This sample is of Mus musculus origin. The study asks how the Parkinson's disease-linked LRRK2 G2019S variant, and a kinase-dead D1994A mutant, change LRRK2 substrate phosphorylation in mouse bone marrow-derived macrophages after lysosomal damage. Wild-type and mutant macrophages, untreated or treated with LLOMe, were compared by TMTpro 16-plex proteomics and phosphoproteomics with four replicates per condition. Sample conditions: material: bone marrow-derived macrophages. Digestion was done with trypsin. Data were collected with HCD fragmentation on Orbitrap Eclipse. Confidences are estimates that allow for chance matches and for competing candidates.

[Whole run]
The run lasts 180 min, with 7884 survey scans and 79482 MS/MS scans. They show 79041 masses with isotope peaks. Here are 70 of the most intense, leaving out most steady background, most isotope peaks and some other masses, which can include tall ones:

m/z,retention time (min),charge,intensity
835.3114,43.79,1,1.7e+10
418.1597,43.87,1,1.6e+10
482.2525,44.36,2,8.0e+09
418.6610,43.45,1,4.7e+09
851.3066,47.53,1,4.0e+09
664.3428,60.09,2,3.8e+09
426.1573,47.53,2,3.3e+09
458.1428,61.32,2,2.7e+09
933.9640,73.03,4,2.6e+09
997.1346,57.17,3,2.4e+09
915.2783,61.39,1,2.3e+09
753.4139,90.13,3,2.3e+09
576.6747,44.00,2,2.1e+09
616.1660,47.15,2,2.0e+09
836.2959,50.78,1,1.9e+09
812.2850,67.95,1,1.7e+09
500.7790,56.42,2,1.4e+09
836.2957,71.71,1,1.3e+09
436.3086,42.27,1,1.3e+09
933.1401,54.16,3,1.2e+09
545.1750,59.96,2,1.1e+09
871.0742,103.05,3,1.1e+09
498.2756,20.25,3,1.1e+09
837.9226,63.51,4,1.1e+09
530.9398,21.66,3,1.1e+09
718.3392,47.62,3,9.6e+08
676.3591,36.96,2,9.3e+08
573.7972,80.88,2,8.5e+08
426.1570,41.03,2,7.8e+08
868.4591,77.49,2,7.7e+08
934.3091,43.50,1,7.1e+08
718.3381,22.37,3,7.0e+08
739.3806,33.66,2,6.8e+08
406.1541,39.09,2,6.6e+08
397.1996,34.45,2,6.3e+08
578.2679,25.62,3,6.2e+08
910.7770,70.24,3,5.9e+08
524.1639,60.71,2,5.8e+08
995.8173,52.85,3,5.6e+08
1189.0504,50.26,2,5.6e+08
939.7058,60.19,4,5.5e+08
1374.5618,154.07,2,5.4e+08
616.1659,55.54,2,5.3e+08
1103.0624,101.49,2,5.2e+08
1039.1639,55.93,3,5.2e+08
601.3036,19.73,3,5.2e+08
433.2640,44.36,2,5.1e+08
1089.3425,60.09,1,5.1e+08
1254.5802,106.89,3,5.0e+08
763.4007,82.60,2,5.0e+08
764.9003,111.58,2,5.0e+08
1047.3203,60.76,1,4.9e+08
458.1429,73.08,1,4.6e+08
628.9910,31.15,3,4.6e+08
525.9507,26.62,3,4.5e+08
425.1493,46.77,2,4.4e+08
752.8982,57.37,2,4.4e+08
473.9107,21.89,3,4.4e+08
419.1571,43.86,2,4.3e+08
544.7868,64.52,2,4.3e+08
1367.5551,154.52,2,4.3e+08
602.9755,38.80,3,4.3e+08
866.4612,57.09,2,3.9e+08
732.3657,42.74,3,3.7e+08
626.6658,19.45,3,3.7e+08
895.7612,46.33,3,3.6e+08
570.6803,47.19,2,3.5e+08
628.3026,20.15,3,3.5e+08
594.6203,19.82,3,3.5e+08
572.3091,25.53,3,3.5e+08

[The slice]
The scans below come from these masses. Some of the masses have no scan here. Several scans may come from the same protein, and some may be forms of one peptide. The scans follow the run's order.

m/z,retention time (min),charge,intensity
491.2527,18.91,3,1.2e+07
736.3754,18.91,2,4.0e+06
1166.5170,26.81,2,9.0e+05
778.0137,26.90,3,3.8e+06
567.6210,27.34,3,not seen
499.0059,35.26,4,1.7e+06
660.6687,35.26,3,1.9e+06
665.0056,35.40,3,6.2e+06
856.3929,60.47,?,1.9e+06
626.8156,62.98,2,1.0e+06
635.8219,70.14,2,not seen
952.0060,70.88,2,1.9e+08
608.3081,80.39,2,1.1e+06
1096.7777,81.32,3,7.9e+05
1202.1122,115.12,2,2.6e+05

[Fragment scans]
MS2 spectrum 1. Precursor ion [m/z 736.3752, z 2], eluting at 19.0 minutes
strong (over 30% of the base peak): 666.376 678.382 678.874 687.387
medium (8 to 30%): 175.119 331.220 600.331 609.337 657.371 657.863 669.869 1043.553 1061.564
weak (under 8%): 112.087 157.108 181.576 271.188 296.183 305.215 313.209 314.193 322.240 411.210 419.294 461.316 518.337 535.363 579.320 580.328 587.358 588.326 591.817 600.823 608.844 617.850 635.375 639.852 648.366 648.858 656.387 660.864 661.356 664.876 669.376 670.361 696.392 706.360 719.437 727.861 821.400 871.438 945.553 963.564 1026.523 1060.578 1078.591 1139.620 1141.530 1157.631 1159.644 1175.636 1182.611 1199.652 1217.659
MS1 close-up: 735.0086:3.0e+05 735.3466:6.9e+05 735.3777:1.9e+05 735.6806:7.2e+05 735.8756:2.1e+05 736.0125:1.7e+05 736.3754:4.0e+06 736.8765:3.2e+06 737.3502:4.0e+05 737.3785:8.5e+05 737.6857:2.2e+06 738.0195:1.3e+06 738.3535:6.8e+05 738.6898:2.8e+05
Top hit: (tmtpro)-RGS(ph)AGGVGDRR [confident, 99%]
Ion assignments: prec-H3PO4++ = 687.39, y1 = 175.12, b9-H3PO4 = 1043.55, y2 = 331.22, b10-H3PO4++ = 600.33, b10-H3PO4 = 1199.65, y2-H2O = 313.21, b1 = 461.32, b3-H3PO4 = 587.36, b9 = 1141.53, y2-NH3 = 314.19, prec-NH3++ = 727.86, y1-H2O = 157.11, cleaved tag = 305.22, imm R-NH3 = 112.09, b2 = 518.34

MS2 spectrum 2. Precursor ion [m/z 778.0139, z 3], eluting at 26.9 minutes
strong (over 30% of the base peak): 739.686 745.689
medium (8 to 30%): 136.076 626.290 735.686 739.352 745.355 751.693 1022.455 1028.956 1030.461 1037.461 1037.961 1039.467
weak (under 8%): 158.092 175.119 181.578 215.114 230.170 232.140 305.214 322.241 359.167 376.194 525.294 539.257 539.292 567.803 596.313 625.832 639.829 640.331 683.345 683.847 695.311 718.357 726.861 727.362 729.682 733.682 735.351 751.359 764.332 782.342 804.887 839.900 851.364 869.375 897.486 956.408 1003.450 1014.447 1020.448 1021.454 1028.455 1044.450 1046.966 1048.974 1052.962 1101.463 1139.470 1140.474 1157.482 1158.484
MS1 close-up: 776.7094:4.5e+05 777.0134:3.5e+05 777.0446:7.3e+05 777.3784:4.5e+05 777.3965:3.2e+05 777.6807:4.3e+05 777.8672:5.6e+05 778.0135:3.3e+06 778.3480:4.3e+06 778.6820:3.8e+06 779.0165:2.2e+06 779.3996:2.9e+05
Top hit: (tmtpro)-PRNQGGYGGSSSSS(ph)SYGSGR [fairly confident, 85%] or (tmtpro)-PRNQGGYGGSSSS(ph)SSYGSGR [doubtful, 10%]
Ion assignments under the best match: prec-H3PO4+++ = 745.36, imm Y = 136.08, y6 = 626.29, y4 = 376.19, y1 = 175.12, b12++ 13C = 727.36, b10++ 13C = 640.33, b6-NH3 = 897.49, y7-H3PO4 = 695.31, y13-H3PO4 13C = 1158.48, b10++ = 639.83, y5 = 539.26, y13-H3PO4 = 1157.48, y9-H3PO4 = 869.38, y1-NH3 = 158.09, cleaved tag = 305.21, b11++ 13C = 683.85, b9++ = 596.31, b12++ = 726.86, b11++ = 683.35, y8-H3PO4 = 782.34, y10-H3PO4 = 956.41, b7++ = 539.29, b8++ = 567.80, y2 = 232.14, b14-H3PO4++ = 804.89, y4-NH3 = 359.17, y2-NH3 = 215.11

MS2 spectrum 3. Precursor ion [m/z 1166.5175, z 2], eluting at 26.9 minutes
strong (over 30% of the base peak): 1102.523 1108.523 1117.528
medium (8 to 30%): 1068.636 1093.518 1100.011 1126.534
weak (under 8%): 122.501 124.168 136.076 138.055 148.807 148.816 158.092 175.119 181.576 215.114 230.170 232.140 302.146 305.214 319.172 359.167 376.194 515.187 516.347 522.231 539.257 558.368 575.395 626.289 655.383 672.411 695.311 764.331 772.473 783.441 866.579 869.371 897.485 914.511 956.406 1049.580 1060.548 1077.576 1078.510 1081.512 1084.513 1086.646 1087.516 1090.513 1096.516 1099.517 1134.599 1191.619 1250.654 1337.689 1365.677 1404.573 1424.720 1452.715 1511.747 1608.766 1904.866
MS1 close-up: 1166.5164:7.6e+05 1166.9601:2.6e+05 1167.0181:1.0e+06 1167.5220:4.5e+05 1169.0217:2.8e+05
The same neutral mass as scan 2, in a different charge state and at about the same time. The peaks in common include that scan's y1, y2, y4, y5 and y6.
Top hit: (tmtpro)-PRNQGGYGGSSSSS(ph)SYGSGR [fairly confident, 85%] or (tmtpro)-PRNQGGYGGSSSS(ph)SSYGSGR [doubtful, 10%]
Ion assignments under the best match: prec-H3PO4++ = 1117.53, y6 = 626.29, y1 = 175.12, y4 = 376.19, a12 = 1424.72, y5 = 539.26, y7-H3PO4 = 695.31, cleaved tag = 305.21, b2 = 558.37, b12 = 1452.72, y1-NH3 = 158.09, a7 = 1049.58, y4-NH3 = 359.17, b3 = 672.41, a11 = 1337.69, b6 = 914.51, b11 = 1365.68, imm Y = 136.08, y2 = 232.14, b9 = 1191.62, y3 = 319.17, y2-NH3 = 215.11, b6-NH3 = 897.49, y10-H3PO4 = 956.41, b8 = 1134.60, b14-H3PO4 = 1608.77, b3-NH3 = 655.38, b4-NH3 = 783.44, y9-H3PO4 = 869.37, y5-NH3 = 522.23, b7-NH3 = 1060.55, b7 = 1077.58, y3-NH3 = 302.15

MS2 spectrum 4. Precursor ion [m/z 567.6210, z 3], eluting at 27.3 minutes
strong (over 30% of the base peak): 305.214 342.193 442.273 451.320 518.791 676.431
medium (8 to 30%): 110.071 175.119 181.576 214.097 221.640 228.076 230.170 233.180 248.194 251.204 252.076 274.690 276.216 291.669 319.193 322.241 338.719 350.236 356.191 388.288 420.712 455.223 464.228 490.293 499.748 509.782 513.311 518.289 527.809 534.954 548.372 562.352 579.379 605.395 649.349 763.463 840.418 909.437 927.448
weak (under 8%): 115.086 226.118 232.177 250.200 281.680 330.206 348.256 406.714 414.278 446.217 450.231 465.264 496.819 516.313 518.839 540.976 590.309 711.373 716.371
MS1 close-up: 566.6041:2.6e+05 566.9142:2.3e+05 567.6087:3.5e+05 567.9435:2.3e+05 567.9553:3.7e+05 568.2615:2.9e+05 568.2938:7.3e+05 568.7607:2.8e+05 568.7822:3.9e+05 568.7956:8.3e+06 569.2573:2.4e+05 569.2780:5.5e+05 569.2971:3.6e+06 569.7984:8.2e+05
Top hit: (tmtpro)-HAS(ph)EESPQK(tmtpro) [confident, 99%]
Ion assignments: y1 = 451.32, cleaved tag = 305.21, y3 = 676.43, b1 = 442.27, b4-H3PO4++ = 356.19, y3++ = 338.72, imm H = 110.07, y2 = 579.38, y2-NH3 = 562.35, b3-H3PO4++ = 291.67, b5-H3PO4++ = 420.71, b6-H3PO4++ = 464.23, b1++ = 221.64, b5-H3PO4 = 840.42, b2 = 513.31, b6-H3PO4 = 927.45, y4 = 763.46, int PQ = 226.12, a1 = 414.28, y3-NH3++ = 330.21, y2-NH3++ = 281.68, b4-H3PO4 = 711.37

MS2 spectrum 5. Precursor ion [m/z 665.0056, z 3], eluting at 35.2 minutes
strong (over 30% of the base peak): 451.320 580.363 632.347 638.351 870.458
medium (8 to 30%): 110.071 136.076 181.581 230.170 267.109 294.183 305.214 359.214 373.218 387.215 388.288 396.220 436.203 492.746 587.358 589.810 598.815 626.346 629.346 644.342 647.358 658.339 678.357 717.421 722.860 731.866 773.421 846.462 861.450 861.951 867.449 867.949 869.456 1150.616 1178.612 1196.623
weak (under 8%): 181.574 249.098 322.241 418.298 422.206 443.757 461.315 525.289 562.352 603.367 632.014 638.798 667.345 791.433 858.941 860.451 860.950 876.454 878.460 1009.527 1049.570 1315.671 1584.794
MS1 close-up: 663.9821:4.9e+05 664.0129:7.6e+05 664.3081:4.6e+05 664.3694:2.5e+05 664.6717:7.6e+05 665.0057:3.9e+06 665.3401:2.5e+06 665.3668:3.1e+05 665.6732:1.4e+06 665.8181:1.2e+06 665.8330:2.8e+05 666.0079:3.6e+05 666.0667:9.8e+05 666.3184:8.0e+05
Top hit: (tmtpro)-RGS(ph)GELYEHEK(tmtpro) [confident, 99%]
Ion assignments: prec-H3PO4+++ = 632.35, y1 = 451.32, y2 = 580.36, y3 = 717.42, y3++ = 359.21, imm H = 110.07, b8-H3PO4 = 1178.61, cleaved tag = 305.21, b8-H3PO4++ = 589.81, b5++ = 436.20, b3-H3PO4 = 587.36, b5-H3PO4++ = 387.22, b10-H3PO4++ = 722.86, b9-H3PO4++ = 658.34, imm Y = 136.08, y4 = 846.46, int EH = 267.11, b3-H3PO4++ = 294.18, b5-H3PO4 = 773.42, b6++ = 492.75, y2-H2O = 562.35, b7-H3PO4++ = 525.29, b7-H3PO4 = 1049.57, b8++ = 638.80, b9-H3PO4 = 1315.67, b6-H3PO4++ = 443.76, y5 = 1009.53, b1 = 461.32, int EH-H2O = 249.10

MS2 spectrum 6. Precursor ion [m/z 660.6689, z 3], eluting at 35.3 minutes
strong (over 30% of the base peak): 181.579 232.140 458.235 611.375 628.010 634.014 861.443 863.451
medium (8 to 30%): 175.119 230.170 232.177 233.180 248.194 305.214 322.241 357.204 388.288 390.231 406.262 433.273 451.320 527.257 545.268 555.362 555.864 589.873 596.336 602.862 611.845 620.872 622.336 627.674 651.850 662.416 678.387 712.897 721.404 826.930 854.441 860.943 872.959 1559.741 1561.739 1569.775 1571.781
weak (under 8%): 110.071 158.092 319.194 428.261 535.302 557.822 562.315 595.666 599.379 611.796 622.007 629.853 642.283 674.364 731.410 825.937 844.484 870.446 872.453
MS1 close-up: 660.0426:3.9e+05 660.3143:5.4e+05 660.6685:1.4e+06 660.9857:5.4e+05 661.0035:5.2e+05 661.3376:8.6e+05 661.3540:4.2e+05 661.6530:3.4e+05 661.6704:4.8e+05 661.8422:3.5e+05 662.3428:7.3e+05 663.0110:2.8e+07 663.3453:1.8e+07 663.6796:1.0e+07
Top hit: (tmtpro)-TESVSK(tmtpro)DS(ph)PEGR [confident, 99%]
Ion assignments: prec-H3PO4+++ = 628.01, y4 = 458.24, y2 = 232.14, cleaved tag = 305.21, b8-H3PO4++ = 712.90, y1 = 175.12, b7++ = 678.39, y5-H3PO4 = 527.26, b4 = 721.40, b6++ = 620.87, b3 = 622.34, b1 = 406.26, y1-NH3 = 158.09, b10-H3PO4++ = 825.94, b2 = 535.30, y6-H3PO4 = 642.28, y10-H3PO4++ = 674.36

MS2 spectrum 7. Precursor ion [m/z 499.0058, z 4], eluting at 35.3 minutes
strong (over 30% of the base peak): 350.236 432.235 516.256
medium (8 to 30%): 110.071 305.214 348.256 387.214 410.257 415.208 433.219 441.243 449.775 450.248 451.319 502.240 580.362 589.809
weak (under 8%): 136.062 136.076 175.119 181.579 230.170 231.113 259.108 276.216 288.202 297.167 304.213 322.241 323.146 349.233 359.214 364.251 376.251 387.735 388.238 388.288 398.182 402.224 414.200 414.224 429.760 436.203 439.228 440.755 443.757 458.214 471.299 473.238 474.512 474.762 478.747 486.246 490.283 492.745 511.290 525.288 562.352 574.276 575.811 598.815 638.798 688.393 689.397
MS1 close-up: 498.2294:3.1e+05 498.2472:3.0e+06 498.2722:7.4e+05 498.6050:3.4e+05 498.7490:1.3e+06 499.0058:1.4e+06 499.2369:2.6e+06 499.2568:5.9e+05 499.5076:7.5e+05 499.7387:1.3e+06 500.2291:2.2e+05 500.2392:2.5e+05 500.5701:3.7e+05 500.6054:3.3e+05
The same neutral mass as scan 5, at another charge and at about the same time. Shared peaks include scan 5's b5++, b6++, b8++, y1, y2 and y3++.
Top hit: (tmtpro)-RGS(ph)GELYEHEK(tmtpro) [confident, 99%]
Ion assignments: y1 = 451.32, imm H = 110.07, cleaved tag = 305.21, b8-H3PO4++ = 589.81, y2 = 580.36, b5-H3PO4++ = 387.21, imm Y = 136.08, b5++ = 436.20, b6++ = 492.75, b7-H3PO4++ = 525.29, y3++ = 359.21, prec-H3PO4++++ = 474.51, b8++ = 638.80, prec-H3PO4++++ 13C = 474.76, b7++ = 574.28, b6-H3PO4++ = 443.76, y2-H2O = 562.35

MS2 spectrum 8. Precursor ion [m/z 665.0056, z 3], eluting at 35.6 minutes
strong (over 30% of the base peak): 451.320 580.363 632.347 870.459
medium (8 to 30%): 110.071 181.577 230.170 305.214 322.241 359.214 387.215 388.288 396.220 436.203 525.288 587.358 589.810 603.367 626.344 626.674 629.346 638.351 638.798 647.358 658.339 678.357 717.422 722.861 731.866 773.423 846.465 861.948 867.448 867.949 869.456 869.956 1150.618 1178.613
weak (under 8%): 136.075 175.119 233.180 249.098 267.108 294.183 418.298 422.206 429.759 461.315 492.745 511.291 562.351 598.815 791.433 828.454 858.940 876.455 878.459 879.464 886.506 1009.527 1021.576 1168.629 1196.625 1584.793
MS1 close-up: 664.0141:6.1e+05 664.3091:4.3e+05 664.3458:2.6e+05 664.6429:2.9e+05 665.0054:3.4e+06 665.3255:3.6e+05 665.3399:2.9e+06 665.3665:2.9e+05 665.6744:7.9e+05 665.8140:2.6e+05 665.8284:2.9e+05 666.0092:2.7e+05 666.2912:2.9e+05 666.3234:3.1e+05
Same precursor as scan 5 and at about the same time. The peaks in common include scan 5's b6++, b8++, y1, y2, y3, y3++, y4 and y5.
Top hit: (tmtpro)-RGS(ph)GELYEHEK(tmtpro) [confident, 99%]
Ion assignments: prec-H3PO4+++ = 632.35, y1 = 451.32, y2 = 580.36, y3 = 717.42, y3++ = 359.21, cleaved tag = 305.21, b8-H3PO4 = 1178.61, imm H = 110.07, b8-H3PO4++ = 589.81, b5++ = 436.20, b9-H3PO4++ = 658.34, b8++ = 638.80, b3-H3PO4 = 587.36, b5-H3PO4++ = 387.22, b10-H3PO4++ = 722.86, b7-H3PO4++ = 525.29, y4 = 846.47, b5-H3PO4 = 773.42, y5 = 1009.53, y2-H2O = 562.35, imm Y = 136.08, int EH = 267.11, b6++ = 492.75, b3-H3PO4++ = 294.18, b6-H3PO4 = 886.51, y4-H2O = 828.45, int EH-H2O = 249.10, b1 = 461.32

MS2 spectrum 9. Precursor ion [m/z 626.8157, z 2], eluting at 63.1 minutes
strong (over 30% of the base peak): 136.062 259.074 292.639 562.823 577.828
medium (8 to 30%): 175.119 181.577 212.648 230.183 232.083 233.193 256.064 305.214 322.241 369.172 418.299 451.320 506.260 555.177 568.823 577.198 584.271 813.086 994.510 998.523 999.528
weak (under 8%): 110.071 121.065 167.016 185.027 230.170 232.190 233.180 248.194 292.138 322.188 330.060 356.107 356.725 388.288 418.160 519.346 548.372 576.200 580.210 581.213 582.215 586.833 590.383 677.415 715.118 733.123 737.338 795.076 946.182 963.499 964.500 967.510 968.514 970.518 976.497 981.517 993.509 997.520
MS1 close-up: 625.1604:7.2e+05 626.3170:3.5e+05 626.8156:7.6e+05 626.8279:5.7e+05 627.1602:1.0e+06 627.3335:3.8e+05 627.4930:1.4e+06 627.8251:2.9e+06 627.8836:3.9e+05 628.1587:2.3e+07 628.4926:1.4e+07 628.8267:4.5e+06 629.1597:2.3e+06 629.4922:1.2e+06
Top hit: (tmtpro)-ITASSS(ph)FR [tentative, 45%] or (tmtpro)-ITASS(ph)SFR [tentative, 40%]
Ion assignments under the best match: prec-H3PO4++ = 577.83, y1 = 175.12, cleaved tag = 305.21, b1 = 418.30, y2 = 322.19, b3 = 590.38, b4 = 677.42, b2 = 519.35

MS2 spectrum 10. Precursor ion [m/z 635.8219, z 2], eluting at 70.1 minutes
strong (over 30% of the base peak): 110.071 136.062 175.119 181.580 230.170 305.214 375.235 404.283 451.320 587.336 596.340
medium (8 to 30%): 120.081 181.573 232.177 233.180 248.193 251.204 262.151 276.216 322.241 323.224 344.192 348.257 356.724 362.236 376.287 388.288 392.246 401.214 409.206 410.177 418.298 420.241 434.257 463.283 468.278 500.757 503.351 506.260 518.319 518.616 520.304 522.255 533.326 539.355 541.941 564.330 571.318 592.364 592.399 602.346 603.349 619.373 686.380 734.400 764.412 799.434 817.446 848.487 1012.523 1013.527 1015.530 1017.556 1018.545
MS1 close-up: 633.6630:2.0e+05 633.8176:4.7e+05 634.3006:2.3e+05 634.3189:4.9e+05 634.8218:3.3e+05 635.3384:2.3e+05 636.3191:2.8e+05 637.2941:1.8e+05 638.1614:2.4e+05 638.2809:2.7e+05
Top hit: no peptide assigned

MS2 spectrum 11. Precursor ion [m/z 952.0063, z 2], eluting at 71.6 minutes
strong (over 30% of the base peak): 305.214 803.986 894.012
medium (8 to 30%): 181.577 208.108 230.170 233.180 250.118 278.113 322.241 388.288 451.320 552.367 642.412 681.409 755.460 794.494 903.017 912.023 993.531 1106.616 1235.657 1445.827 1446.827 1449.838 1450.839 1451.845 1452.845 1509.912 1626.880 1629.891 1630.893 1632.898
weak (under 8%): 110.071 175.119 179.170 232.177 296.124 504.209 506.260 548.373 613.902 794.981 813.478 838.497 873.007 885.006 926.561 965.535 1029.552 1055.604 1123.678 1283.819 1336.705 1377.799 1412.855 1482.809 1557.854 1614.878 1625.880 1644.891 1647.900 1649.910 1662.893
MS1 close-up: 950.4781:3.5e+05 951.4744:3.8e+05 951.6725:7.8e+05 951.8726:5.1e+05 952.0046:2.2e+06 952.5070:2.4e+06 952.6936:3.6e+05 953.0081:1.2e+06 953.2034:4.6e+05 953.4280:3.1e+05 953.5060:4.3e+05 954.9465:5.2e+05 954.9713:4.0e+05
Top hit: (ac)-SS(ph)PPEGK(tmtpro)LETK(tmtpro) [confident, 98%]
Ion assignments: y9++ = 803.99, cleaved tag = 305.21, y1 = 451.32, y6++ = 642.41, y2 = 552.37, y3 = 681.41, y4 = 794.49, y8++ = 755.46, y8 = 1509.91, prec-H3PO4++ = 903.02, y6 = 1283.82, y9-H2O++ = 794.98, int PPEGK(tmtpro) = 813.48, y10-H3PO4++ = 838.50, b3-H3PO4 = 296.12, int PPEGK(tmtpro)L = 926.56, y7 = 1412.86, y5++ = 613.90

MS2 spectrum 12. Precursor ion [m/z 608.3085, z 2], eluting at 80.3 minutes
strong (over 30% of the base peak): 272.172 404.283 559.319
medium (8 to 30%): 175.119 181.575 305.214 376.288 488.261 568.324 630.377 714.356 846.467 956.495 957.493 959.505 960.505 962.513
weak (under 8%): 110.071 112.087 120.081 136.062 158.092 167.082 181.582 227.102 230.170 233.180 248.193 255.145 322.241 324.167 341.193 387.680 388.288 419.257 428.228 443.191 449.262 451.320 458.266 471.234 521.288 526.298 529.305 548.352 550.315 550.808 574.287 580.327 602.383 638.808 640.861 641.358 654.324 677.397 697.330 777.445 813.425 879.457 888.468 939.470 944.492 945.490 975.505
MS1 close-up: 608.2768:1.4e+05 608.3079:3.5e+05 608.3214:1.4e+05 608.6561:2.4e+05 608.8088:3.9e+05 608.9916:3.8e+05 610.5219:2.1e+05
Top hit: (tmtpro)-VPEFS(ph)PR [confident, 98%]
Ion assignments: prec-H3PO4++ = 559.32, y2 = 272.17, b1 = 404.28, y6-H3PO4 = 714.36, y1 = 175.12, a1 = 376.29, y4-H3PO4 = 488.26, cleaved tag = 305.21, b3 = 630.38, b5-H3PO4 = 846.47, imm F = 120.08, y2-NH3 = 255.15, int PE = 227.10, a3 = 602.38, y3-H3PO4 = 341.19, y1-NH3 = 158.09, imm R-NH3 = 112.09, b4 = 777.45

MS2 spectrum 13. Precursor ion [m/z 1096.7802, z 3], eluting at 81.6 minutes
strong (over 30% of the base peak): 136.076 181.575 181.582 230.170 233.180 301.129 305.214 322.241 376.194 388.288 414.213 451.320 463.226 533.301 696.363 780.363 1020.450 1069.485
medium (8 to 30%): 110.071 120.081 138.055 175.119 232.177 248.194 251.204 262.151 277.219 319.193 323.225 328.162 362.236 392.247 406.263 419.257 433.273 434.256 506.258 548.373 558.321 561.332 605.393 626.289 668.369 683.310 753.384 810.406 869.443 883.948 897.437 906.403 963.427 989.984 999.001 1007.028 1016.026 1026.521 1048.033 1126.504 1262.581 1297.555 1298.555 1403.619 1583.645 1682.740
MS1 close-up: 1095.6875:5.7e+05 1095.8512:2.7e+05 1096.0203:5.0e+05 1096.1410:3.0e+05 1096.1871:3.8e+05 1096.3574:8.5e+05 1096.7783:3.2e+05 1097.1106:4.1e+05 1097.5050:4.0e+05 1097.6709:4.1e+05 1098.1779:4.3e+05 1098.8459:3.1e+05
Top hit: (tmtpro)-GGGGYGGSGDGYNGFGNDGGYGGGS(ph)PGYSGGSR [confident, 99%]
Ion assignments: y8 = 780.36, cleaved tag = 305.21, y12-H3PO4 = 1020.45, b5 = 696.36, y5 = 463.23, b10 = 1069.49, b4 = 533.30, imm Y = 136.08, y4 = 376.19, b7 = 810.41, y1 = 175.12, b6 = 753.38, y15-H3PO4 13C = 1298.56, b1 = 362.24, y15-H3PO4 = 1297.56, a5 = 668.37, b11 = 1126.50, b8 = 897.44, imm F = 120.08, y11-H3PO4 = 963.43, y10-H3PO4 = 906.40, b2 = 419.26, a8 = 869.44, y6 = 626.29, b13 = 1403.62, y18-H3PO4 = 1583.65, y7 = 683.31, y2 = 262.15

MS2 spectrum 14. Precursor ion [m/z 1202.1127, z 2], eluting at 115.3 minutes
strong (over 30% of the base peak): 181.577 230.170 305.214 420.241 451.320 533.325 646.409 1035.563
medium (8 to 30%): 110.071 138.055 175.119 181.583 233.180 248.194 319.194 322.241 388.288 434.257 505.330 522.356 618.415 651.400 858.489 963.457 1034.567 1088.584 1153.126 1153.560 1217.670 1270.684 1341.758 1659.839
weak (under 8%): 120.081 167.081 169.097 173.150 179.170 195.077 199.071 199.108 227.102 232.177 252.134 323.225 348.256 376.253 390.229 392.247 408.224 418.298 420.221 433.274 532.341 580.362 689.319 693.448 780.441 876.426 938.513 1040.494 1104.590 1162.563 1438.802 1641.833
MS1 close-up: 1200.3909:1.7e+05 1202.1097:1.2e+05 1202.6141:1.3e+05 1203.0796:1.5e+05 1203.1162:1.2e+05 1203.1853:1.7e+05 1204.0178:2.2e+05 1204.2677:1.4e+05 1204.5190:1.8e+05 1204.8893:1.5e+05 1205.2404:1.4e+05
Top hit: (tmtpro)-DLLPDTELS(ph)PGTEEAK(tmtpro) [confident, 99%]
Ion assignments: b2 = 533.33, y1 = 451.32, b1 = 420.24, b3 = 646.41, cleaved tag = 305.21, y7 = 1035.56, y2 = 522.36, a2 = 505.33, b5 = 858.49, a3 = 618.42, y13-H3PO4 = 1659.84, b9-H3PO4 = 1270.68, prec-H3PO4++ = 1153.13, y9-H3PO4 = 1217.67, y3 = 651.40, b7 = 1088.58, y4 = 780.44, y8-H3PO4 = 1104.59, a1 = 392.25, y6 = 938.51

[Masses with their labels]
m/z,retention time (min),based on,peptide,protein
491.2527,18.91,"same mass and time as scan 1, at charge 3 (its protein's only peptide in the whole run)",(tmtpro)-RGS(ph)AGGVGDRR,Tmed8 (rests on one peptide)
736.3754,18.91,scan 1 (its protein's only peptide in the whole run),(tmtpro)-RGS(ph)AGGVGDRR,Tmed8 (rests on one peptide)
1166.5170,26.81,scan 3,(tmtpro)-PRNQGGYGGSSSSS(ph)SYGSGR (site uncertain),Hnrnpa1
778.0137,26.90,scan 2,(tmtpro)-PRNQGGYGGSSSSS(ph)SYGSGR (site uncertain),Hnrnpa1
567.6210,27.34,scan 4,(tmtpro)-HAS(ph)EESPQK(tmtpro),Slx4
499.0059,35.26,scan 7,(tmtpro)-RGS(ph)GELYEHEK(tmtpro),Pik3cd
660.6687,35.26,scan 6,(tmtpro)-TESVSK(tmtpro)DS(ph)PEGR,Slx4
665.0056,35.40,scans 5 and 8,(tmtpro)-RGS(ph)GELYEHEK(tmtpro),Pik3cd
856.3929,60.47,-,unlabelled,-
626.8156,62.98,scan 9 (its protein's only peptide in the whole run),(tmtpro)-ITASSS(ph)FR (site uncertain),Sh3gl1 (rests on one peptide)
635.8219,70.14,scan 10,unlabelled,-
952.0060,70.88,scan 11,(ac)-SS(ph)PPEGK(tmtpro)LETK(tmtpro),Dap
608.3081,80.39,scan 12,(tmtpro)-VPEFS(ph)PR,Slx4
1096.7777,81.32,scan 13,(tmtpro)-GGGGYGGSGDGYNGFGNDGGYGGGS(ph)PGYSGGSR,a variant or close relative of Hnrnpa1
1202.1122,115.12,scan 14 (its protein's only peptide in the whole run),(tmtpro)-DLLPDTELS(ph)PGTEEAK(tmtpro),Brip1 (rests on one peptide)

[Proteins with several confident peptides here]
- Scans 2, 3 and 13: 2 peptides of Heterogeneous nuclear ribonucleoprotein A1 (Hnrnpa1, P49312) or of its close relatives.
- Scans 4, 6 and 12: 3 peptides of Structure-specific endonuclease subunit SLX4 (Slx4, Q6P1D7). These scans cover residues 52-60, 971-982 and 984-990 of its 1565 residues.